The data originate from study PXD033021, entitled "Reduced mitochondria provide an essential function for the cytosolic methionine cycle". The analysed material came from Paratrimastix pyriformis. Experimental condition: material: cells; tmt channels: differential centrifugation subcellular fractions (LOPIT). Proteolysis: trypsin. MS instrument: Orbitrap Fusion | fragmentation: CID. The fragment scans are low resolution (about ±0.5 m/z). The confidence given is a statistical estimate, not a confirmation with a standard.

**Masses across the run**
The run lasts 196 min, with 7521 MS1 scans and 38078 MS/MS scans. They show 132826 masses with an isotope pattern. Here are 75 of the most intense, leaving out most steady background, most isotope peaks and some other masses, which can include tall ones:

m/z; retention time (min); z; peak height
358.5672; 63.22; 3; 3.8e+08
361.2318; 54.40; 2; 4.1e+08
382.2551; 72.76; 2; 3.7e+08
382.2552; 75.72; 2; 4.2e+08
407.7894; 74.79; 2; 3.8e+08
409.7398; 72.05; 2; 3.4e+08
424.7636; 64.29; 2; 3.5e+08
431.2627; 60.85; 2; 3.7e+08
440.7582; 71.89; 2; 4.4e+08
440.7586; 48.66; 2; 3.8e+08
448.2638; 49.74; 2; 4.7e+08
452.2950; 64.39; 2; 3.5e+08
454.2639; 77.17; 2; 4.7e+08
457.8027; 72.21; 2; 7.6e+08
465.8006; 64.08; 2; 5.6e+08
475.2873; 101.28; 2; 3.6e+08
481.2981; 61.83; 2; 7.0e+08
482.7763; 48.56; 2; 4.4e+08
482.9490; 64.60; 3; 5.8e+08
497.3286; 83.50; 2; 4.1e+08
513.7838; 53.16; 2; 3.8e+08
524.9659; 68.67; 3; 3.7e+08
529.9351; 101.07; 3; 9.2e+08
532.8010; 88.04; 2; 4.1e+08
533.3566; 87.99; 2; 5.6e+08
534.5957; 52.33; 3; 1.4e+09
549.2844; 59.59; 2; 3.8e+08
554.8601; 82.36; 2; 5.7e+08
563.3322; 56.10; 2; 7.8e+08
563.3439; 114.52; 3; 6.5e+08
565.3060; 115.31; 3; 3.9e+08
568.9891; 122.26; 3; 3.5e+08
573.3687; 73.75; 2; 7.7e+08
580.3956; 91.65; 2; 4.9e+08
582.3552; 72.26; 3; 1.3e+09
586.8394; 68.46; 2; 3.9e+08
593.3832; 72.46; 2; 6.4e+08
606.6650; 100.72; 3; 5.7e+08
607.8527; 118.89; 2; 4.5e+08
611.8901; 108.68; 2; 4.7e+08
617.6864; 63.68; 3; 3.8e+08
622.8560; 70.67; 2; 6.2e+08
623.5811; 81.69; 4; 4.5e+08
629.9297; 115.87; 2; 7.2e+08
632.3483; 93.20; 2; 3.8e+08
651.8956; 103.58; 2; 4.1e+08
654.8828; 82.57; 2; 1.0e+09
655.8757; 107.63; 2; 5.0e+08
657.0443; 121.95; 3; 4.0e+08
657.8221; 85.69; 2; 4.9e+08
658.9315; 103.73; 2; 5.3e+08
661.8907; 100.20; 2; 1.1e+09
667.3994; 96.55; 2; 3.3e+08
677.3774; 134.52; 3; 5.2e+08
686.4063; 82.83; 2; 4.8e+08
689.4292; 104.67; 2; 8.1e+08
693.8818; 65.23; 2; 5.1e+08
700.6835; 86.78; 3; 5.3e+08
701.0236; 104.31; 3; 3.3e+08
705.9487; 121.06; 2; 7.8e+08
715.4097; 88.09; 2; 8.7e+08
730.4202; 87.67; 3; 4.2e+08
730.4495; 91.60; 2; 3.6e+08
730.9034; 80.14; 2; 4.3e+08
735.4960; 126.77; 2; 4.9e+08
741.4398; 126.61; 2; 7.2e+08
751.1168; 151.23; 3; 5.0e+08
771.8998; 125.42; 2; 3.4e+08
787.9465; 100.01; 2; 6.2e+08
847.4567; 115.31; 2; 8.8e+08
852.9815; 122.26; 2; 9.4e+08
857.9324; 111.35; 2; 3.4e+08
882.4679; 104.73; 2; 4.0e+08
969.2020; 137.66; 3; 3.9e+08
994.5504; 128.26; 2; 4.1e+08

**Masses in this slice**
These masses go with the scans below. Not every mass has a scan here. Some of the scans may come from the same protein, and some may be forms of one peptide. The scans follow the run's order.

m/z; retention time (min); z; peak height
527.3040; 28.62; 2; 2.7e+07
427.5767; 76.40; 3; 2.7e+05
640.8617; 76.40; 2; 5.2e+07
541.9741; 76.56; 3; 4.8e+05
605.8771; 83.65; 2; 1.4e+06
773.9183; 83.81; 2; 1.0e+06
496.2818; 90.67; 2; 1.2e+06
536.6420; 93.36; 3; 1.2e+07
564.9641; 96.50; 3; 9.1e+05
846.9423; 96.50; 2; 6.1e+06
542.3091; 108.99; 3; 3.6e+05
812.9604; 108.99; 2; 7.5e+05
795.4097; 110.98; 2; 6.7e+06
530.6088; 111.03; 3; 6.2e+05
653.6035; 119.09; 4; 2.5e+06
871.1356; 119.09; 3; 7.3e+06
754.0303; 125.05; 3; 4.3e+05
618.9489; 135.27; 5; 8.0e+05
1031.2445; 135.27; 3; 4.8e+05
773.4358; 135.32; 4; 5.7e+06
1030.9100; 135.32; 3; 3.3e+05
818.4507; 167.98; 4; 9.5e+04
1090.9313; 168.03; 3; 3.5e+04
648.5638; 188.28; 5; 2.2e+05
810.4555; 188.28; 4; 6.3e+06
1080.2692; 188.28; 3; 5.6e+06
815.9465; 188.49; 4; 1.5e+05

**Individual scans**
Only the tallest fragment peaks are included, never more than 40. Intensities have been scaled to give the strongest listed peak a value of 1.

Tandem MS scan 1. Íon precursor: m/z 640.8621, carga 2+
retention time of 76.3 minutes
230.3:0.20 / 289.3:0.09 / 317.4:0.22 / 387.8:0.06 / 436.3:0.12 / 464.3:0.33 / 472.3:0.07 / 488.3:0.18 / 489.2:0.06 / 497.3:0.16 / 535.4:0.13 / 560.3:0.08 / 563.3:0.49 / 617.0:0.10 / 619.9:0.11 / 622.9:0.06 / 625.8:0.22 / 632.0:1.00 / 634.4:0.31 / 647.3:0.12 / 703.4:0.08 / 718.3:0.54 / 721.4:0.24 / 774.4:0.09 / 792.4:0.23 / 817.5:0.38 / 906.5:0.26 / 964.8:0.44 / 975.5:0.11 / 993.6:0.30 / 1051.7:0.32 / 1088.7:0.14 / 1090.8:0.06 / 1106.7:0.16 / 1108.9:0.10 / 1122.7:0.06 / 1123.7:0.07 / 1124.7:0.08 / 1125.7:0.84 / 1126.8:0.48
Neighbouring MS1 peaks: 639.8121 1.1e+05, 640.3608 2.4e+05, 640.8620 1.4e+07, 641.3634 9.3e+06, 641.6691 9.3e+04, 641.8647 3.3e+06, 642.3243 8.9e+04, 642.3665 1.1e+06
Proposed sequence: (+229.16)-SFVASANSLR [99%]
Source protein: Ubiquitinconjugating enzyme subfamily protein (PAPYR_6789, A0ABQ8UK41)
Ion assignments:
230.3:0.20 (unknown) / 289.3:0.09 (a1) / 317.4:0.22 (b1) / 387.8:0.06 (unknown) / 436.3:0.12 (a2) / 464.3:0.33 (b2) / 472.3:0.07 (y4-NH3) / 488.3:0.18 (unknown) / 489.2:0.06 (unknown) / 497.3:0.16 (unknown) / 535.4:0.13 (a3) / 560.3:0.08 (y5) / 563.3:0.49 (b3) / 617.0:0.10 (unknown) / 619.9:0.11 (unknown) / 622.9:0.06 (unknown) / 625.8:0.22 (unknown) / 632.0:1.00 (precursor-H2O^2) / 634.4:0.31 (b4) / 647.3:0.12 (y6) / 703.4:0.08 (b5-H2O) / 718.3:0.54 (y7) / 721.4:0.24 (b5) / 774.4:0.09 (b6-H2O) / 792.4:0.23 (b6) / 817.5:0.38 (y8) / 906.5:0.26 (b7) / 964.8:0.44 (y9) / 975.5:0.11 (b8-H2O) / 993.6:0.30 (b8) / 1051.7:0.32 (unknown) / 1088.7:0.14 (unknown) / 1090.8:0.06 (unknown) / 1106.7:0.16 (b9) / 1108.9:0.10 (unknown) / 1122.7:0.06 (unknown) / 1123.7:0.07 (unknown) / 1124.7:0.08 (unknown) / 1125.7:0.84 (unknown) / 1126.8:0.48 (unknown)

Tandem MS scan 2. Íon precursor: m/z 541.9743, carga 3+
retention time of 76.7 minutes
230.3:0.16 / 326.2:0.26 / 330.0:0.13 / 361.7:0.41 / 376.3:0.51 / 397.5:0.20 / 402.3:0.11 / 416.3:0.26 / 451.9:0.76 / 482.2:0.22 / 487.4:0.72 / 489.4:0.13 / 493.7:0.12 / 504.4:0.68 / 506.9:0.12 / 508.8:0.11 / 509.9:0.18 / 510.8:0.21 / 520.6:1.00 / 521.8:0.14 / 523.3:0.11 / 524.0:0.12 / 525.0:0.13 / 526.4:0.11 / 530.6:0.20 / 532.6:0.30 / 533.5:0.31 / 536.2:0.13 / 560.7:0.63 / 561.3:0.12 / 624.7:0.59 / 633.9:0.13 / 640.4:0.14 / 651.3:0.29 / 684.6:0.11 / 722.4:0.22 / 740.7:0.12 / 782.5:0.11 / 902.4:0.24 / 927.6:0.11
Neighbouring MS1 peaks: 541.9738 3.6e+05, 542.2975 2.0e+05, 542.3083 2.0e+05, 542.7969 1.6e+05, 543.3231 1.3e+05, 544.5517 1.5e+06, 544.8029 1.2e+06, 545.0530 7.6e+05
Proposed sequence: (+229.16)-HVAFFAAM(+15.99)QK(+229.16) [99%]
Source protein: Ubiquitinconjugating enzyme subfamily protein (PAPYR_6789, A0ABQ8UK41)
Ion assignments:
230.3:0.16 (unknown) / 326.2:0.26 (y3^2) / 330.0:0.13 (unknown) / 361.7:0.41 (y4^2) / 376.3:0.51 (y1) / 397.5:0.20 (y5^2) / 402.3:0.11 (unknown) / 416.3:0.26 (b5^2) / 451.9:0.76 (b6^2) / 482.2:0.22 (unknown) / 487.4:0.72 (b7^2) / 489.4:0.13 (unknown) / 493.7:0.12 (unknown) / 504.4:0.68 (y2) / 506.9:0.12 (unknown) / 508.8:0.11 (unknown) / 509.9:0.18 (unknown) / 510.8:0.21 (unknown) / 520.6:1.00 (unknown) / 521.8:0.14 (unknown) / 523.3:0.11 (unknown) / 524.0:0.12 (unknown) / 525.0:0.13 (unknown) / 526.4:0.11 (unknown) / 530.6:0.20 (unknown) / 532.6:0.30 (unknown) / 533.5:0.31 (unknown) / 536.2:0.13 (precursor-H2O^3) / 560.7:0.63 (b8^2) / 561.3:0.12 (unknown) / 624.7:0.59 (b9^2) / 633.9:0.13 (unknown) / 640.4:0.14 (unknown) / 651.3:0.29 (y3) / 684.6:0.11 (unknown) / 722.4:0.22 (y4) / 740.7:0.12 (unknown) / 782.5:0.11 (unknown) / 902.4:0.24 (unknown) / 927.6:0.11 (unknown)

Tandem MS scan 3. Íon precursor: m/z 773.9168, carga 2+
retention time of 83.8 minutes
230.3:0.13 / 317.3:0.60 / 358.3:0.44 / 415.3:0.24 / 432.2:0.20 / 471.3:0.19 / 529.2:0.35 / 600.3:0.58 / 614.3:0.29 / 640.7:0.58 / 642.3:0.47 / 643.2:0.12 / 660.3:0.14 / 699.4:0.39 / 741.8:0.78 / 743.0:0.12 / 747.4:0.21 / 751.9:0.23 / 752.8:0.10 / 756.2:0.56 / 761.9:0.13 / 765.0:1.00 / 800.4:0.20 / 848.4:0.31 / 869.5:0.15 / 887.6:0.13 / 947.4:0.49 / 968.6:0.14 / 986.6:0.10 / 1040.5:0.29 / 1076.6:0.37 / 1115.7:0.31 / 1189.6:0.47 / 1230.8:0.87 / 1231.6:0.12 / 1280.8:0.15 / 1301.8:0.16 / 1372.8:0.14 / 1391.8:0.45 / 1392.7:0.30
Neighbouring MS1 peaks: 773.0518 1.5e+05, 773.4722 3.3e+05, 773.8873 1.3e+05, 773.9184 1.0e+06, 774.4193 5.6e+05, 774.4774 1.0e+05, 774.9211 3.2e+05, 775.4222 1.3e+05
Proposed sequence: (+229.16)-QLEVTSVEDAAR [99%]
Source protein: Ubiquitinconjugating enzyme subfamily protein (PAPYR_6789, A0ABQ8UK41)
Ion assignments:
230.3:0.13 (unknown) / 317.3:0.60 (y3) / 358.3:0.44 (b1) / 415.3:0.24 (y4-NH3) / 432.2:0.20 (y4) / 471.3:0.19 (b2) / 529.2:0.35 (unknown) / 600.3:0.58 (b3) / 614.3:0.29 (unknown) / 640.7:0.58 (unknown) / 642.3:0.47 (unknown) / 643.2:0.12 (unknown) / 660.3:0.14 (y6) / 699.4:0.39 (b4) / 741.8:0.78 (unknown) / 743.0:0.12 (unknown) / 747.4:0.21 (y7) / 751.9:0.23 (unknown) / 752.8:0.10 (unknown) / 756.2:0.56 (unknown) / 761.9:0.13 (unknown) / 765.0:1.00 (precursor-H2O^2) / 800.4:0.20 (b5) / 848.4:0.31 (y8) / 869.5:0.15 (b6-H2O) / 887.6:0.13 (b6) / 947.4:0.49 (y9) / 968.6:0.14 (b7-H2O) / 986.6:0.10 (b7) / 1040.5:0.29 (unknown) / 1076.6:0.37 (y10) / 1115.7:0.31 (b8) / 1189.6:0.47 (y11) / 1230.8:0.87 (b9) / 1231.6:0.12 (b9 13C) / 1280.8:0.15 (unknown) / 1301.8:0.16 (unknown) / 1372.8:0.14 (b11) / 1391.8:0.45 (unknown) / 1392.7:0.30 (unknown)

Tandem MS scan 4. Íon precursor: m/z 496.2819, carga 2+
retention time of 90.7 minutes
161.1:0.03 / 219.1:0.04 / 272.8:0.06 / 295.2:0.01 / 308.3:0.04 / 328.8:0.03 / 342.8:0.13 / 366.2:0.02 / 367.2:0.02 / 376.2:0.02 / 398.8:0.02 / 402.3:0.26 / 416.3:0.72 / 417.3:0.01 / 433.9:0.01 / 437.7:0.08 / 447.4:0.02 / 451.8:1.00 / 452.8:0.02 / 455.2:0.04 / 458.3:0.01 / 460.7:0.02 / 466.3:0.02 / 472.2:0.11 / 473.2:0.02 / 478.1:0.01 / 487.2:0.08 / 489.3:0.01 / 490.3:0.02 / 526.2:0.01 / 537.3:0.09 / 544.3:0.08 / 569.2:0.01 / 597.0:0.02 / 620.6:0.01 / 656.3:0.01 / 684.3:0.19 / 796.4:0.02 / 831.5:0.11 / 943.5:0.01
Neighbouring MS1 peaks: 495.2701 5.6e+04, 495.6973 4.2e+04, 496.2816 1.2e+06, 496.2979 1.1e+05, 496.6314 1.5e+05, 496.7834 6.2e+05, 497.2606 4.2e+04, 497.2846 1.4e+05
Proposed sequence: (+229.16)-HVAFFAA [99%]
Source protein: Ubiquitinconjugating enzyme subfamily protein (PAPYR_6789, A0ABQ8UK41)
Ion assignments:
161.1:0.03 (y2) / 219.1:0.04 (unknown) / 272.8:0.06 (unknown) / 295.2:0.01 (unknown) / 308.3:0.04 (y3) / 328.8:0.03 (unknown) / 342.8:0.13 (b4^2) / 366.2:0.02 (unknown) / 367.2:0.02 (b1) / 376.2:0.02 (unknown) / 398.8:0.02 (unknown) / 402.3:0.26 (unknown) / 416.3:0.72 (b5^2) / 417.3:0.01 (unknown) / 433.9:0.01 (unknown) / 437.7:0.08 (unknown) / 447.4:0.02 (unknown) / 451.8:1.00 (b6^2) / 452.8:0.02 (unknown) / 455.2:0.04 (y4) / 458.3:0.01 (unknown) / 460.7:0.02 (unknown) / 466.3:0.02 (b2) / 472.2:0.11 (unknown) / 473.2:0.02 (unknown) / 478.1:0.01 (unknown) / 487.2:0.08 (precursor-H2O^2) / 489.3:0.01 (unknown) / 490.3:0.02 (unknown) / 526.2:0.01 (unknown) / 537.3:0.09 (b3) / 544.3:0.08 (unknown) / 569.2:0.01 (unknown) / 597.0:0.02 (unknown) / 620.6:0.01 (unknown) / 656.3:0.01 (unknown) / 684.3:0.19 (b4) / 796.4:0.02 (unknown) / 831.5:0.11 (b5) / 943.5:0.01 (unknown)

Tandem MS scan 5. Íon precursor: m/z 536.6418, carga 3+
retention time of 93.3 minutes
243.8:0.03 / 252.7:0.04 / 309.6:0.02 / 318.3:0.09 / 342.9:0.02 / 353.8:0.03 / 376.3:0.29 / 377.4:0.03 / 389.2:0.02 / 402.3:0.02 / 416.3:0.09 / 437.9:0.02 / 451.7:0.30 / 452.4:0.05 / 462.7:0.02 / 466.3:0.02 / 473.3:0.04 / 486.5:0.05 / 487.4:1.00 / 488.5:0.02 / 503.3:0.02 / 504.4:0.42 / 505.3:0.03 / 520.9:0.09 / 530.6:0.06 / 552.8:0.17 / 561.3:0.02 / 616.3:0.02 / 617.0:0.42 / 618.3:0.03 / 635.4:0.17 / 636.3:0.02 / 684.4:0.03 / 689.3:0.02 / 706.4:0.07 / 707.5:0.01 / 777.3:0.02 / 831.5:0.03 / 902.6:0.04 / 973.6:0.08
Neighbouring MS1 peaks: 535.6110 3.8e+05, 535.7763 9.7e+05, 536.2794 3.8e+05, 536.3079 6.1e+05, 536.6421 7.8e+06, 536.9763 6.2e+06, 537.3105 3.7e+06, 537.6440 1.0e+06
Relative to scan 2, the neutral mass is about 16.00 Da lighter. Shared peaks include that scan's b5^2, b6^2, b7^2, y1 and y2. Moved by the same mass, divided by the ion's charge: scan 2's b8^2 to 552.8, b9^2 to 617.0, y3 to 635.4, y3^2 to 318.3, y4 to 706.4.
Proposed sequence: (+229.16)-HVAFFAAMQK(+229.16) [99%]
Source protein: Ubiquitinconjugating enzyme subfamily protein (PAPYR_6789, A0ABQ8UK41)
Ion assignments:
243.8:0.03 (unknown) / 252.7:0.04 (y2^2) / 309.6:0.02 (unknown) / 318.3:0.09 (y3^2) / 342.9:0.02 (b4^2) / 353.8:0.03 (y4^2) / 376.3:0.29 (y1) / 377.4:0.03 (y1 13C) / 389.2:0.02 (unknown) / 402.3:0.02 (unknown) / 416.3:0.09 (b5^2) / 437.9:0.02 (unknown) / 451.7:0.30 (b6^2) / 452.4:0.05 (unknown) / 462.7:0.02 (unknown) / 466.3:0.02 (b2) / 473.3:0.04 (unknown) / 486.5:0.05 (unknown) / 487.4:1.00 (b7^2) / 488.5:0.02 (unknown) / 503.3:0.02 (unknown) / 504.4:0.42 (y2) / 505.3:0.03 (y2 13C) / 520.9:0.09 (unknown) / 530.6:0.06 (precursor-H2O^3) / 552.8:0.17 (b8^2) / 561.3:0.02 (unknown) / 616.3:0.02 (unknown) / 617.0:0.42 (b9^2) / 618.3:0.03 (y3-NH3) / 635.4:0.17 (y3) / 636.3:0.02 (y3 13C) / 684.4:0.03 (b4) / 689.3:0.02 (unknown) / 706.4:0.07 (y4) / 707.5:0.01 (y4 13C) / 777.3:0.02 (unknown) / 831.5:0.03 (b5) / 902.6:0.04 (b6) / 973.6:0.08 (b7)

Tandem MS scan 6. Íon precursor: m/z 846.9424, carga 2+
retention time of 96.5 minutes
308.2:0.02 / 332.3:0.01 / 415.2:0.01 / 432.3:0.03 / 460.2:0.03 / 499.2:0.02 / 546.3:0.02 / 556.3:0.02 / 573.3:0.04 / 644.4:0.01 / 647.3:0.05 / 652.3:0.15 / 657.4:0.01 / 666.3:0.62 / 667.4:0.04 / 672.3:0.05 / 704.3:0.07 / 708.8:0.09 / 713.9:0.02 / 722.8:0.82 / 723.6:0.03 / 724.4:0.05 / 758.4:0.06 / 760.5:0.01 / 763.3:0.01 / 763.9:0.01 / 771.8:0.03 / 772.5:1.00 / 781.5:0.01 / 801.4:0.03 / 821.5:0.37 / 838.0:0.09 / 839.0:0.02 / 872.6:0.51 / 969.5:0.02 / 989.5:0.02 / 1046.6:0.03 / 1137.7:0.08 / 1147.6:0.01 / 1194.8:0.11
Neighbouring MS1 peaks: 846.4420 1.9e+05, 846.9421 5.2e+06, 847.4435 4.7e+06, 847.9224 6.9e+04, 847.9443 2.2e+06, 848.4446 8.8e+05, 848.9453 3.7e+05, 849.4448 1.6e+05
Proposed sequence: (+229.16)-ANMTGPAPPAGHLVM [99%]
Source protein: Ubiquitinconjugating enzyme subfamily protein (PAPYR_6789, A0ABQ8UK41)
Ion assignments:
308.2:0.02 (unknown) / 332.3:0.01 (unknown) / 415.2:0.01 (b2) / 432.3:0.03 (unknown) / 460.2:0.03 (unknown) / 499.2:0.02 (unknown) / 546.3:0.02 (b3) / 556.3:0.02 (unknown) / 573.3:0.04 (unknown) / 644.4:0.01 (unknown) / 647.3:0.05 (b4) / 652.3:0.15 (unknown) / 657.4:0.01 (unknown) / 666.3:0.62 (b12^2) / 667.4:0.04 (unknown) / 672.3:0.05 (unknown) / 704.3:0.07 (b5) / 708.8:0.09 (unknown) / 713.9:0.02 (unknown) / 722.8:0.82 (b13^2) / 723.6:0.03 (unknown) / 724.4:0.05 (y7) / 758.4:0.06 (unknown) / 760.5:0.01 (unknown) / 763.3:0.01 (unknown) / 763.9:0.01 (unknown) / 771.8:0.03 (unknown) / 772.5:1.00 (b14^2) / 781.5:0.01 (unknown) / 801.4:0.03 (b6) / 821.5:0.37 (y8) / 838.0:0.09 (precursor-H2O^2) / 839.0:0.02 (unknown) / 872.6:0.51 (b7) / 969.5:0.02 (b8) / 989.5:0.02 (y10) / 1046.6:0.03 (y11) / 1137.7:0.08 (b10) / 1147.6:0.01 (unknown) / 1194.8:0.11 (b11)

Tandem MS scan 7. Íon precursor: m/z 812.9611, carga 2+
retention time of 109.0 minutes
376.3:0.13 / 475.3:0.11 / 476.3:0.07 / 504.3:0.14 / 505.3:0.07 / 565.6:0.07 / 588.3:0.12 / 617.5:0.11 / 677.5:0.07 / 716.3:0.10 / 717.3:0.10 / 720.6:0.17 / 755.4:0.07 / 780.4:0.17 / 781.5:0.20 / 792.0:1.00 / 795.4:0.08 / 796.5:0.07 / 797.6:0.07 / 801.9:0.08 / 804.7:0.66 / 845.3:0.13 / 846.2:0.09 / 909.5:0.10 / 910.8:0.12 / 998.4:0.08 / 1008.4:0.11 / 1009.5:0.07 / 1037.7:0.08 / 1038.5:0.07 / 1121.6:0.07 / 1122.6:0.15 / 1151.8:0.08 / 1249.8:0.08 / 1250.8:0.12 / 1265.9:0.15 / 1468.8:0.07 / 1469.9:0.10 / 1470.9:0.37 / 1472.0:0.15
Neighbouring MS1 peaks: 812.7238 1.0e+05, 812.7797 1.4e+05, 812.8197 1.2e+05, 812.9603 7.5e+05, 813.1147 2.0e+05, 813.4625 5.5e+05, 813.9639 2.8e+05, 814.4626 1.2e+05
Proposed sequence: (+229.16)-MNLQEYIQK(+229.16) [99%]
Source protein: Ubiquitinconjugating enzyme subfamily protein (PAPYR_6789, A0ABQ8UK41)
Ion assignments:
376.3:0.13 (y1) / 475.3:0.11 (b2) / 476.3:0.07 (unknown) / 504.3:0.14 (y2) / 505.3:0.07 (unknown) / 565.6:0.07 (unknown) / 588.3:0.12 (b3) / 617.5:0.11 (y3) / 677.5:0.07 (unknown) / 716.3:0.10 (b4) / 717.3:0.10 (unknown) / 720.6:0.17 (unknown) / 755.4:0.07 (unknown) / 780.4:0.17 (y4) / 781.5:0.20 (unknown) / 792.0:1.00 (unknown) / 795.4:0.08 (unknown) / 796.5:0.07 (unknown) / 797.6:0.07 (unknown) / 801.9:0.08 (unknown) / 804.7:0.66 (precursor-NH3^2) / 845.3:0.13 (b5) / 846.2:0.09 (b5 13C) / 909.5:0.10 (y5) / 910.8:0.12 (unknown) / 998.4:0.08 (unknown) / 1008.4:0.11 (b6) / 1009.5:0.07 (b6 13C) / 1037.7:0.08 (y6) / 1038.5:0.07 (unknown) / 1121.6:0.07 (b7) / 1122.6:0.15 (unknown) / 1151.8:0.08 (unknown) / 1249.8:0.08 (b8) / 1250.8:0.12 (unknown) / 1265.9:0.15 (unknown) / 1468.8:0.07 (unknown) / 1469.9:0.10 (unknown) / 1470.9:0.37 (unknown) / 1472.0:0.15 (unknown)

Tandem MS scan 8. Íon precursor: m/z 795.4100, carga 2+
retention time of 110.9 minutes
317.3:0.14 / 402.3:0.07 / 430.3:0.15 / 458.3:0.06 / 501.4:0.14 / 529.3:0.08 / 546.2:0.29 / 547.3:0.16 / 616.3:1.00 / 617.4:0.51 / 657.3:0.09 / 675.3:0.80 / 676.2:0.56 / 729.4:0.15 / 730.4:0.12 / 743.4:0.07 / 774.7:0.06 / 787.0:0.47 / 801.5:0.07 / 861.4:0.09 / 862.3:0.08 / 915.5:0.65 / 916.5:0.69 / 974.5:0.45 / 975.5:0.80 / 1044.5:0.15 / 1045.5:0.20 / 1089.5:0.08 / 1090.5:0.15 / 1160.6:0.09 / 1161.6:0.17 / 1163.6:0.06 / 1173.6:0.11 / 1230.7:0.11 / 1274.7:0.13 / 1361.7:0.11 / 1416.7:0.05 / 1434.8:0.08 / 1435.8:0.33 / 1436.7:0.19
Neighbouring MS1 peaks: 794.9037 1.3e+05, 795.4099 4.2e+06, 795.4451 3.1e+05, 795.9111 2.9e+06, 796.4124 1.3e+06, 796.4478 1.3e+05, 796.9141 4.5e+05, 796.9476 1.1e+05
Proposed sequence: (+229.16)-SLADLADEQGWR [99%]
Source protein: Ubiquitinconjugating enzyme subfamily protein (PAPYR_6789, A0ABQ8UK41)
Ion assignments:
317.3:0.14 (b1) / 402.3:0.07 (a2) / 430.3:0.15 (b2) / 458.3:0.06 (unknown) / 501.4:0.14 (b3) / 529.3:0.08 (y4-NH3) / 546.2:0.29 (y4) / 547.3:0.16 (unknown) / 616.3:1.00 (b4) / 617.4:0.51 (b4 13C) / 657.3:0.09 (y5-H2O) / 675.3:0.80 (y5) / 676.2:0.56 (unknown) / 729.4:0.15 (b5) / 730.4:0.12 (unknown) / 743.4:0.07 (unknown) / 774.7:0.06 (unknown) / 787.0:0.47 (unknown) / 801.5:0.07 (unknown) / 861.4:0.09 (y7) / 862.3:0.08 (unknown) / 915.5:0.65 (b7) / 916.5:0.69 (unknown) / 974.5:0.45 (y8) / 975.5:0.80 (unknown) / 1044.5:0.15 (b8) / 1045.5:0.20 (unknown) / 1089.5:0.08 (y9) / 1090.5:0.15 (unknown) / 1160.6:0.09 (y10) / 1161.6:0.17 (unknown) / 1163.6:0.06 (unknown) / 1173.6:0.11 (unknown) / 1230.7:0.11 (unknown) / 1274.7:0.13 (unknown) / 1361.7:0.11 (unknown) / 1416.7:0.05 (unknown) / 1434.8:0.08 (unknown) / 1435.8:0.33 (unknown) / 1436.7:0.19 (unknown)

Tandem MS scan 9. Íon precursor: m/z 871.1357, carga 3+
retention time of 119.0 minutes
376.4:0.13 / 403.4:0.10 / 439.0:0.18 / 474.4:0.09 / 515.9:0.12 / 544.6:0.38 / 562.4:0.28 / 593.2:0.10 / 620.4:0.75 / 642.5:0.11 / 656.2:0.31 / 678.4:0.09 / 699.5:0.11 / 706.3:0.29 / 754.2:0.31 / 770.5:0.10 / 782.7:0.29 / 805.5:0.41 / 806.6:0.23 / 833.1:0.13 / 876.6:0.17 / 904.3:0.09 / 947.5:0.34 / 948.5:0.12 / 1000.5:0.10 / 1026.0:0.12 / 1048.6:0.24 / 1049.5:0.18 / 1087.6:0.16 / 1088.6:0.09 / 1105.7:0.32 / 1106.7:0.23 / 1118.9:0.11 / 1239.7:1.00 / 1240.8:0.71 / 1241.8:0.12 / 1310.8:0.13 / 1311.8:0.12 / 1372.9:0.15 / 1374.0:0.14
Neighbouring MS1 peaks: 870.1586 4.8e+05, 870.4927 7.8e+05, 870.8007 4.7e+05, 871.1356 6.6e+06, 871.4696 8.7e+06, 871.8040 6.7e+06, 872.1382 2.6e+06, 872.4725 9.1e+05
Proposed sequence: (+229.16)-ESFLVAATGPVAPAADDAHWK(+229.16) [99%]
Source protein: Ubiquitinconjugating enzyme subfamily protein (PAPYR_6789, A0ABQ8UK41)
Ion assignments:
376.4:0.13 (y1) / 403.4:0.10 (b5^2) / 439.0:0.18 (b6^2) / 474.4:0.09 (b7^2) / 515.9:0.12 (unknown) / 544.6:0.38 (unknown) / 562.4:0.28 (y2) / 593.2:0.10 (b3 or b10-H2O^2) / 620.4:0.75 (y9^2) / 642.5:0.11 (b11-H2O^2) / 656.2:0.31 (y10^2) / 678.4:0.09 (unknown) / 699.5:0.11 (y3) / 706.3:0.29 (b4) / 754.2:0.31 (y12^2) / 770.5:0.10 (y4) / 782.7:0.29 (y13^2) / 805.5:0.41 (b5) / 806.6:0.23 (unknown) / 833.1:0.13 (y14^2) / 876.6:0.17 (b6) / 904.3:0.09 (y16^2) / 947.5:0.34 (b7) / 948.5:0.12 (b7 13C) / 1000.5:0.10 (y6) / 1026.0:0.12 (b19^2) / 1048.6:0.24 (b8) / 1049.5:0.18 (b8 13C) / 1087.6:0.16 (b9-H2O) / 1088.6:0.09 (b9-H2O 13C) / 1105.7:0.32 (b9) / 1106.7:0.23 (b9 13C) / 1118.9:0.11 (b20^2 or y20-NH3^2) / 1239.7:1.00 (y9) / 1240.8:0.71 (y9 13C) / 1241.8:0.12 (unknown) / 1310.8:0.13 (y10) / 1311.8:0.12 (y10 13C) / 1372.9:0.15 (b12) / 1374.0:0.14 (b12 13C)

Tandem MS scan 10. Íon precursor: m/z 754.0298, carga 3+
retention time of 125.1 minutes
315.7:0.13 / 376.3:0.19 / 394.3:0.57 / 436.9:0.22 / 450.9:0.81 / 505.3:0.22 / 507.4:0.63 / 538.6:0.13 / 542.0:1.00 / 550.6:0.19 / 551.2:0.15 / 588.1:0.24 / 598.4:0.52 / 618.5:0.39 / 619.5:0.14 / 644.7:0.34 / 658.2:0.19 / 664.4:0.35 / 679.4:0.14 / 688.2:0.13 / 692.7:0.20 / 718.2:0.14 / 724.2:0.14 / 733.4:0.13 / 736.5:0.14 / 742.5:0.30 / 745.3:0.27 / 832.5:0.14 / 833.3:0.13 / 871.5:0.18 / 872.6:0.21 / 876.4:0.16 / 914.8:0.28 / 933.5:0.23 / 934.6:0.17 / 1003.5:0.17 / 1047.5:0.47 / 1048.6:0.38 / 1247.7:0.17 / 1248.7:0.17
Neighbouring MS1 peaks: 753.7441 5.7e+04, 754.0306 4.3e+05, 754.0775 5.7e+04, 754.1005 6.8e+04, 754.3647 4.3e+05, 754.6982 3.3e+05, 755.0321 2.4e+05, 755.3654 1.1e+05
Proposed sequence: (+229.16)-MC(+57.02)HEILSINGYDEFFR [99%]
Source protein: Ubiquitinconjugating enzyme subfamily protein (PAPYR_6789, A0ABQ8UK41)
Ion assignments:
315.7:0.13 (unknown) / 376.3:0.19 (unknown) / 394.3:0.57 (b4^2) / 436.9:0.22 (unknown) / 450.9:0.81 (b5^2) / 505.3:0.22 (unknown) / 507.4:0.63 (b6^2) / 538.6:0.13 (unknown) / 542.0:1.00 (unknown) / 550.6:0.19 (unknown) / 551.2:0.15 (b7^2) / 588.1:0.24 (unknown) / 598.4:0.52 (y4) / 618.5:0.39 (unknown) / 619.5:0.14 (unknown) / 644.7:0.34 (unknown) / 658.2:0.19 (b3) / 664.4:0.35 (b9^2) / 679.4:0.14 (unknown) / 688.2:0.13 (unknown) / 692.7:0.20 (b10^2) / 718.2:0.14 (unknown) / 724.2:0.14 (unknown) / 733.4:0.13 (unknown) / 736.5:0.14 (unknown) / 742.5:0.30 (unknown) / 745.3:0.27 (unknown) / 832.5:0.14 (unknown) / 833.3:0.13 (unknown) / 871.5:0.18 (unknown) / 872.6:0.21 (a5) / 876.4:0.16 (y6) / 914.8:0.28 (unknown) / 933.5:0.23 (y7) / 934.6:0.17 (y7 13C) / 1003.5:0.17 (unknown) / 1047.5:0.47 (y8) / 1048.6:0.38 (y8 13C) / 1247.7:0.17 (y10) / 1248.7:0.17 (unknown)

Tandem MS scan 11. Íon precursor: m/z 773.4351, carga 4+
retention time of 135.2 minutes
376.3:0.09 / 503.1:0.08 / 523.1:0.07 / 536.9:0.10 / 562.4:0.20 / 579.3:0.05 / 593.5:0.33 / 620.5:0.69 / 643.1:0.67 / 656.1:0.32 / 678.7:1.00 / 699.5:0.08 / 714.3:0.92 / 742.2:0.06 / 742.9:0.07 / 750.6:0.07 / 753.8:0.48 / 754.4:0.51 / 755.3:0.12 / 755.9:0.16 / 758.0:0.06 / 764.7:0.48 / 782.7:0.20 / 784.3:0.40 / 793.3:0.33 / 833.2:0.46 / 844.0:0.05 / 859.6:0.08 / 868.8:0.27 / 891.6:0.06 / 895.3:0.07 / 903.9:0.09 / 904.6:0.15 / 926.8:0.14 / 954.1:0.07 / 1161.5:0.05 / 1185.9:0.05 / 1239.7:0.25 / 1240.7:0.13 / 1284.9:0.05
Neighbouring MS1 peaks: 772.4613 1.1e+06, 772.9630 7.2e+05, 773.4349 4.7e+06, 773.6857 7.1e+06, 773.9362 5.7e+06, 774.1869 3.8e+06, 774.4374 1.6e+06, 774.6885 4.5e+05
Relative to scan 9, the neutral mass is about 479.33 Da heavier. The peaks in common include that scan's y3, y9, y9^2, y10^2, y12^2, y13^2, y14^2 and y16^2. Shifted by that mass, divided by the ion's charge: that scan's b4 to 1185.9 (b8 here), b5 to 1284.9 (b9 here), b5^2 to 643.1 (b9^2 here), b6^2 to 678.7 (b10^2 here), b7^2 to 714.3 (b11^2 here).
Proposed sequence: (+229.16)-IRPLESFLVAATGPVAPAADDAHWK(+229.16) [99%]
Source protein: Ubiquitinconjugating enzyme subfamily protein (PAPYR_6789, A0ABQ8UK41)
Ion assignments:
376.3:0.09 (y1) / 503.1:0.08 (y12^3) / 523.1:0.07 (unknown) / 536.9:0.10 (b7^2) / 562.4:0.20 (y2) / 579.3:0.05 (unknown) / 593.5:0.33 (b8^2) / 620.5:0.69 (y9^2) / 643.1:0.67 (b9^2) / 656.1:0.32 (y10^2) / 678.7:1.00 (b10^2) / 699.5:0.08 (y3) / 714.3:0.92 (b11^2) / 742.2:0.06 (unknown) / 742.9:0.07 (unknown) / 750.6:0.07 (unknown) / 753.8:0.48 (y12^2) / 754.4:0.51 (unknown) / 755.3:0.12 (unknown) / 755.9:0.16 (b12-H2O^2 or b12-NH3^2) / 758.0:0.06 (unknown) / 764.7:0.48 (b12^2) / 782.7:0.20 (y13^2) / 784.3:0.40 (b13-H2O^2) / 793.3:0.33 (b13^2) / 833.2:0.46 (y14^2) / 844.0:0.05 (b23^3) / 859.6:0.08 (y15-H2O^2) / 868.8:0.27 (y15^2) / 891.6:0.06 (unknown) / 895.3:0.07 (unknown) / 903.9:0.09 (y16^2) / 904.6:0.15 (unknown) / 926.8:0.14 (b16^2) / 954.1:0.07 (unknown) / 1161.5:0.05 (b21^2) / 1185.9:0.05 (b8) / 1239.7:0.25 (y9) / 1240.7:0.13 (y9 13C) / 1284.9:0.05 (b9)

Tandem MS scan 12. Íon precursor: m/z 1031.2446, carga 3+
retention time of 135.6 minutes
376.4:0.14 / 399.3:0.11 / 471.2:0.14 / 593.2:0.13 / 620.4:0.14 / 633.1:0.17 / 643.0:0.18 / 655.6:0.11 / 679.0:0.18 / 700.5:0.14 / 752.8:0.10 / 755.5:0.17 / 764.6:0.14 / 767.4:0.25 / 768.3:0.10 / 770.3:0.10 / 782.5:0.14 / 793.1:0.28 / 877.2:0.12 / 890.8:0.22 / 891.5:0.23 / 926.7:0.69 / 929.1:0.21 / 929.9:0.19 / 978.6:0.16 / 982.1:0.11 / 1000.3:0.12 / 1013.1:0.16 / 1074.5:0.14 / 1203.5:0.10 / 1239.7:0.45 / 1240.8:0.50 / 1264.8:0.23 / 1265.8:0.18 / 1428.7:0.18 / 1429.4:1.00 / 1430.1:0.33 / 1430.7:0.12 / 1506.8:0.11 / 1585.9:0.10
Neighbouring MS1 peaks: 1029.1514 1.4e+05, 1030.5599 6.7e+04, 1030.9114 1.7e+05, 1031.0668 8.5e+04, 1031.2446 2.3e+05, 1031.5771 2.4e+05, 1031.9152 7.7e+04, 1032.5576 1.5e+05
Proposed sequence: (+229.16)-IRPLESFLVAATGPVAPAADDAHWK(+229.16) picked at isotope +1 [90%]
Source protein: Ubiquitinconjugating enzyme subfamily protein (PAPYR_6789, A0ABQ8UK41)
Ion assignments:
376.4:0.14 (y1) / 399.3:0.11 (unknown) / 471.2:0.14 (a2) / 593.2:0.13 (unknown) / 620.4:0.14 (y9^2) / 633.1:0.17 (unknown) / 643.0:0.18 (b9^2) / 655.6:0.11 (unknown) / 679.0:0.18 (unknown) / 700.5:0.14 (unknown) / 752.8:0.10 (unknown) / 755.5:0.17 (b12-H2O^2) / 764.6:0.14 (b12^2) / 767.4:0.25 (unknown) / 768.3:0.10 (unknown) / 770.3:0.10 (y4) / 782.5:0.14 (y13^2) / 793.1:0.28 (b13^2) / 877.2:0.12 (unknown) / 890.8:0.22 (unknown) / 891.5:0.23 (b15^2) / 926.7:0.69 (b16^2) / 929.1:0.21 (unknown) / 929.9:0.19 (unknown) / 978.6:0.16 (unknown) / 982.1:0.11 (unknown) / 1000.3:0.12 (y6) / 1013.1:0.16 (unknown) / 1074.5:0.14 (unknown) / 1203.5:0.10 (unknown) / 1239.7:0.45 (y9) / 1240.8:0.50 (unknown) / 1264.8:0.23 (unknown) / 1265.8:0.18 (unknown) / 1428.7:0.18 (unknown) / 1429.4:1.00 (unknown) / 1430.1:0.33 (unknown) / 1430.7:0.12 (unknown) / 1506.8:0.11 (y12) / 1585.9:0.10 (unknown)

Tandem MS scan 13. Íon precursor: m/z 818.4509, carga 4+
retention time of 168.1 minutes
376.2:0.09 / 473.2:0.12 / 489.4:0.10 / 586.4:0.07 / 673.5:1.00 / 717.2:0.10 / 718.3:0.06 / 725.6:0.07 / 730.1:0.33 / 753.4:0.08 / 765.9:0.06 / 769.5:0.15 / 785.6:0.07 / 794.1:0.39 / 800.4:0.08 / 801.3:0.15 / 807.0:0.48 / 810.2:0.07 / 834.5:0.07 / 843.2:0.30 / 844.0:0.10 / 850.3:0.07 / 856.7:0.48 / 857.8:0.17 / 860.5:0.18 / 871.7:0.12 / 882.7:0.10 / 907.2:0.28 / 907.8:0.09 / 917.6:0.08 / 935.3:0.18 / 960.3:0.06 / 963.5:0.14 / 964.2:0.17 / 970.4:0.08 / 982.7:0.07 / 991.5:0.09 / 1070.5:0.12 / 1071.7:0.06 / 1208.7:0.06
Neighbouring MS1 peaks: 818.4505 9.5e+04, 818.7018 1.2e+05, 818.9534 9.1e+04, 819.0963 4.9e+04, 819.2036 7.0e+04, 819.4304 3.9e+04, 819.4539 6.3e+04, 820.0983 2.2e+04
Proposed sequence: (+229.16)-FIGPLVPM(+15.99)LDENLGALPPAVEESM(+15.99)LK(+229.16) [90%]
Source protein: Ubiquitinconjugating enzyme subfamily protein (PAPYR_6789, A0ABQ8UK41)
Ion assignments:
376.2:0.09 (y1) / 473.2:0.12 (unknown) / 489.4:0.10 (y2) / 586.4:0.07 (unknown) / 673.5:1.00 (y10^2) / 717.2:0.10 (unknown) / 718.3:0.06 (unknown) / 725.6:0.07 (unknown) / 730.1:0.33 (y11^2) / 753.4:0.08 (unknown) / 765.9:0.06 (unknown) / 769.5:0.15 (unknown) / 785.6:0.07 (unknown) / 794.1:0.39 (y13^2) / 800.4:0.08 (unknown) / 801.3:0.15 (unknown) / 807.0:0.48 (unknown) / 810.2:0.07 (unknown) / 834.5:0.07 (unknown) / 843.2:0.30 (b13^2) / 844.0:0.10 (unknown) / 850.3:0.07 (unknown) / 856.7:0.48 (b6) / 857.8:0.17 (b6 13C) / 860.5:0.18 (unknown) / 871.7:0.12 (b14^2) / 882.7:0.10 (unknown) / 907.2:0.28 (b15^2) / 907.8:0.09 (y15^2) / 917.6:0.08 (unknown) / 935.3:0.18 (unknown) / 960.3:0.06 (unknown) / 963.5:0.14 (unknown) / 964.2:0.17 (unknown) / 970.4:0.08 (unknown) / 982.7:0.07 (unknown) / 991.5:0.09 (unknown) / 1070.5:0.12 (unknown) / 1071.7:0.06 (unknown) / 1208.7:0.06 (unknown)

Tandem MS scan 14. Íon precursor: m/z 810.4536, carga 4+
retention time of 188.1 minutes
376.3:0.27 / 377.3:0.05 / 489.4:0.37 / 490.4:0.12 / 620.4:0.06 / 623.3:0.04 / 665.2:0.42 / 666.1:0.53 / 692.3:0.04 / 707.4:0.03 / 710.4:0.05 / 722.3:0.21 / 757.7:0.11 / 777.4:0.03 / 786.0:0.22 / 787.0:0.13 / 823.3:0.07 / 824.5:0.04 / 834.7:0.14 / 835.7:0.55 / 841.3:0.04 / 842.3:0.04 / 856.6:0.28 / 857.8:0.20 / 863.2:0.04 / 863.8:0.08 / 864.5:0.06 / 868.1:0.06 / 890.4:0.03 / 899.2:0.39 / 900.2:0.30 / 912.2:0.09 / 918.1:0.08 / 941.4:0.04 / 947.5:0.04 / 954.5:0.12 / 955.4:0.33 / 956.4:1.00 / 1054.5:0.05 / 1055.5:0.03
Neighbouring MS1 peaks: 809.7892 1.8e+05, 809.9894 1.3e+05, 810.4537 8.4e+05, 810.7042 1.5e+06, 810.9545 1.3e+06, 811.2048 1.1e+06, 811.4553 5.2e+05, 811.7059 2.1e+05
Relative to scan 13, the neutral mass is about 31.99 Da lighter. Shared peaks include that scan's b6, y1 and y2.
Proposed sequence: (+229.16)-FIGPLVPMLDENLGALPPAVEESMLK(+229.16) [99%]
Source protein: Ubiquitinconjugating enzyme subfamily protein (PAPYR_6789, A0ABQ8UK41)
Ion assignments:
376.3:0.27 (y1) / 377.3:0.05 (unknown) / 489.4:0.37 (y2) / 490.4:0.12 (unknown) / 620.4:0.06 (y3) / 623.3:0.04 (unknown) / 665.2:0.42 (unknown) / 666.1:0.53 (unknown) / 692.3:0.04 (unknown) / 707.4:0.03 (y4) / 710.4:0.05 (unknown) / 722.3:0.21 (y11^2) / 757.7:0.11 (y12^2 or b5) / 777.4:0.03 (unknown) / 786.0:0.22 (y13^2) / 787.0:0.13 (unknown) / 823.3:0.07 (unknown) / 824.5:0.04 (unknown) / 834.7:0.14 (unknown) / 835.7:0.55 (unknown) / 841.3:0.04 (unknown) / 842.3:0.04 (unknown) / 856.6:0.28 (b6) / 857.8:0.20 (unknown) / 863.2:0.04 (unknown) / 863.8:0.08 (b14^2) / 864.5:0.06 (unknown) / 868.1:0.06 (unknown) / 890.4:0.03 (unknown) / 899.2:0.39 (b15^2) / 900.2:0.30 (unknown) / 912.2:0.09 (unknown) / 918.1:0.08 (unknown) / 941.4:0.04 (unknown) / 947.5:0.04 (y6-H2O) / 954.5:0.12 (unknown) / 955.4:0.33 (unknown) / 956.4:1.00 (unknown) / 1054.5:0.05 (unknown) / 1055.5:0.03 (unknown)

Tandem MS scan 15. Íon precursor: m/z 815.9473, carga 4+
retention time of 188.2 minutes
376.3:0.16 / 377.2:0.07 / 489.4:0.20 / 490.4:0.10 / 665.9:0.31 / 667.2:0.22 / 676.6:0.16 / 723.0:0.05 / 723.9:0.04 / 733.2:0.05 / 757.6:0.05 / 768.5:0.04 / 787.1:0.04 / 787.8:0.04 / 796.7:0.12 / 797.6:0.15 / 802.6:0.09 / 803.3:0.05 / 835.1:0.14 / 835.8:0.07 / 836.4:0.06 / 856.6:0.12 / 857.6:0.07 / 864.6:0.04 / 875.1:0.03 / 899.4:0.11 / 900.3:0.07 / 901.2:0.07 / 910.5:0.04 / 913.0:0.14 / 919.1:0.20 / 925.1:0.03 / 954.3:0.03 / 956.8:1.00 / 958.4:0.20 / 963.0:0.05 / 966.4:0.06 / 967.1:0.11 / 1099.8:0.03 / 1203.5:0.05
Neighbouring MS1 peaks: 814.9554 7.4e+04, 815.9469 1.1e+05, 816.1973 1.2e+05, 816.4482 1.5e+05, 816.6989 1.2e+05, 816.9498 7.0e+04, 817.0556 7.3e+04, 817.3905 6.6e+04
Proposed sequence: (+229.16)-FIGPLVPMLDENLGALPPAVEESMLK(+229.16) and a sodium ion in place of a proton (+21.982 Da), position not fixed by the fragments [40%]
Source protein: Ubiquitinconjugating enzyme subfamily protein (PAPYR_6789, A0ABQ8UK41), if the peptide is right
Ion assignments:
376.3:0.16 (y1) / 377.2:0.07 (b1) / 489.4:0.20 (y2) / 490.4:0.10 (unknown) / 665.9:0.31 (unknown) / 667.2:0.22 (unknown) / 676.6:0.16 (y10^2) / 723.0:0.05 (unknown) / 723.9:0.04 (unknown) / 733.2:0.05 (unknown) / 757.6:0.05 (b5) / 768.5:0.04 (y12^2) / 787.1:0.04 (unknown) / 787.8:0.04 (unknown) / 796.7:0.12 (y13^2) / 797.6:0.15 (unknown) / 802.6:0.09 (unknown) / 803.3:0.05 (unknown) / 835.1:0.14 (b13^2) / 835.8:0.07 (unknown) / 836.4:0.06 (y5) / 856.6:0.12 (b6) / 857.6:0.07 (b6 13C) / 864.6:0.04 (unknown) / 875.1:0.03 (unknown) / 899.4:0.11 (b15^2) / 900.3:0.07 (unknown) / 901.2:0.07 (unknown) / 910.5:0.04 (y15^2) / 913.0:0.14 (unknown) / 919.1:0.20 (unknown) / 925.1:0.03 (unknown) / 954.3:0.03 (unknown) / 956.8:1.00 (unknown) / 958.4:0.20 (unknown) / 963.0:0.05 (unknown) / 966.4:0.06 (unknown) / 967.1:0.11 (unknown) / 1099.8:0.03 (unknown) / 1203.5:0.05 (unknown)

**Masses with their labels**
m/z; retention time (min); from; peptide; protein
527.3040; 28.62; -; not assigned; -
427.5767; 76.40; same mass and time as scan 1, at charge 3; (+229.16)-SFVASANSLR; Ubiquitinconjugating enzyme subfamily protein (A0ABQ8UK41)
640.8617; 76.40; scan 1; (+229.16)-SFVASANSLR; Ubiquitinconjugating enzyme subfamily protein (A0ABQ8UK41)
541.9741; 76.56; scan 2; (+229.16)-HVAFFAAM(+15.99)QK(+229.16); Ubiquitinconjugating enzyme subfamily protein (A0ABQ8UK41)
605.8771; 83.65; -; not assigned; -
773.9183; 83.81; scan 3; (+229.16)-QLEVTSVEDAAR; Ubiquitinconjugating enzyme subfamily protein (A0ABQ8UK41)
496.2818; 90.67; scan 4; (+229.16)-HVAFFAA; Ubiquitinconjugating enzyme subfamily protein (A0ABQ8UK41)
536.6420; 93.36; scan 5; (+229.16)-HVAFFAAMQK(+229.16); Ubiquitinconjugating enzyme subfamily protein (A0ABQ8UK41)
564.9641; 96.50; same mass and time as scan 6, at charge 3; (+229.16)-ANMTGPAPPAGHLVM; Ubiquitinconjugating enzyme subfamily protein (A0ABQ8UK41)
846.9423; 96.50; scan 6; (+229.16)-ANMTGPAPPAGHLVM; Ubiquitinconjugating enzyme subfamily protein (A0ABQ8UK41)
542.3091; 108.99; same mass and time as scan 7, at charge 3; (+229.16)-MNLQEYIQK(+229.16); Ubiquitinconjugating enzyme subfamily protein (A0ABQ8UK41)
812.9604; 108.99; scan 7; (+229.16)-MNLQEYIQK(+229.16); Ubiquitinconjugating enzyme subfamily protein (A0ABQ8UK41)
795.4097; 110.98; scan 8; (+229.16)-SLADLADEQGWR; Ubiquitinconjugating enzyme subfamily protein (A0ABQ8UK41)
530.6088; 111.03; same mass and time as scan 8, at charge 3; (+229.16)-SLADLADEQGWR; Ubiquitinconjugating enzyme subfamily protein (A0ABQ8UK41)
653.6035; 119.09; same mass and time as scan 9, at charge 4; (+229.16)-ESFLVAATGPVAPAADDAHWK(+229.16); Ubiquitinconjugating enzyme subfamily protein (A0ABQ8UK41)
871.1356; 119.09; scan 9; (+229.16)-ESFLVAATGPVAPAADDAHWK(+229.16); Ubiquitinconjugating enzyme subfamily protein (A0ABQ8UK41)
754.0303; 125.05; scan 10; (+229.16)-MC(+57.02)HEILSINGYDEFFR; Ubiquitinconjugating enzyme subfamily protein (A0ABQ8UK41)
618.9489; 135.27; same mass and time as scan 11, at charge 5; (+229.16)-IRPLESFLVAATGPVAPAADDAHWK(+229.16); Ubiquitinconjugating enzyme subfamily protein (A0ABQ8UK41)
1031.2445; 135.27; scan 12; (+229.16)-IRPLESFLVAATGPVAPAADDAHWK(+229.16) picked at isotope +1; Ubiquitinconjugating enzyme subfamily protein (A0ABQ8UK41)
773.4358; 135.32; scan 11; (+229.16)-IRPLESFLVAATGPVAPAADDAHWK(+229.16); Ubiquitinconjugating enzyme subfamily protein (A0ABQ8UK41)
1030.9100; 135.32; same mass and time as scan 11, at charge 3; (+229.16)-IRPLESFLVAATGPVAPAADDAHWK(+229.16); Ubiquitinconjugating enzyme subfamily protein (A0ABQ8UK41)
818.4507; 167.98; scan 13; (+229.16)-FIGPLVPM(+15.99)LDENLGALPPAVEESM(+15.99)LK(+229.16); Ubiquitinconjugating enzyme subfamily protein (A0ABQ8UK41)
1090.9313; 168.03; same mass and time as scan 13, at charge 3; (+229.16)-FIGPLVPM(+15.99)LDENLGALPPAVEESM(+15.99)LK(+229.16); Ubiquitinconjugating enzyme subfamily protein (A0ABQ8UK41)
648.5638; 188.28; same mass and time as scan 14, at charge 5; (+229.16)-FIGPLVPMLDENLGALPPAVEESMLK(+229.16); Ubiquitinconjugating enzyme subfamily protein (A0ABQ8UK41)
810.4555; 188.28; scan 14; (+229.16)-FIGPLVPMLDENLGALPPAVEESMLK(+229.16); Ubiquitinconjugating enzyme subfamily protein (A0ABQ8UK41)
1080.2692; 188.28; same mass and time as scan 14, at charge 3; (+229.16)-FIGPLVPMLDENLGALPPAVEESMLK(+229.16); Ubiquitinconjugating enzyme subfamily protein (A0ABQ8UK41)
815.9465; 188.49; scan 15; (+229.16)-FIGPLVPMLDENLGALPPAVEESMLK(+229.16) plus a sodium ion in place of a proton (+21.982 Da), site not determined (only a guess); Ubiquitinconjugating enzyme subfamily protein (A0ABQ8UK41), if the peptide is right

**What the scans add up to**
- Scans 1, 2, 3, 4, 5, 6, 7, 8, 9, 10, 11, 12, 13 and 14: 11 peptides of Ubiquitinconjugating enzyme subfamily protein (PAPYR_6789, A0ABQ8UK41). These scans cover residues 437-456, 458-499, 531-542, 548-572, 624-635, 661-675 and 708-716 of its 1479 residues. Scan 15 may belong here too.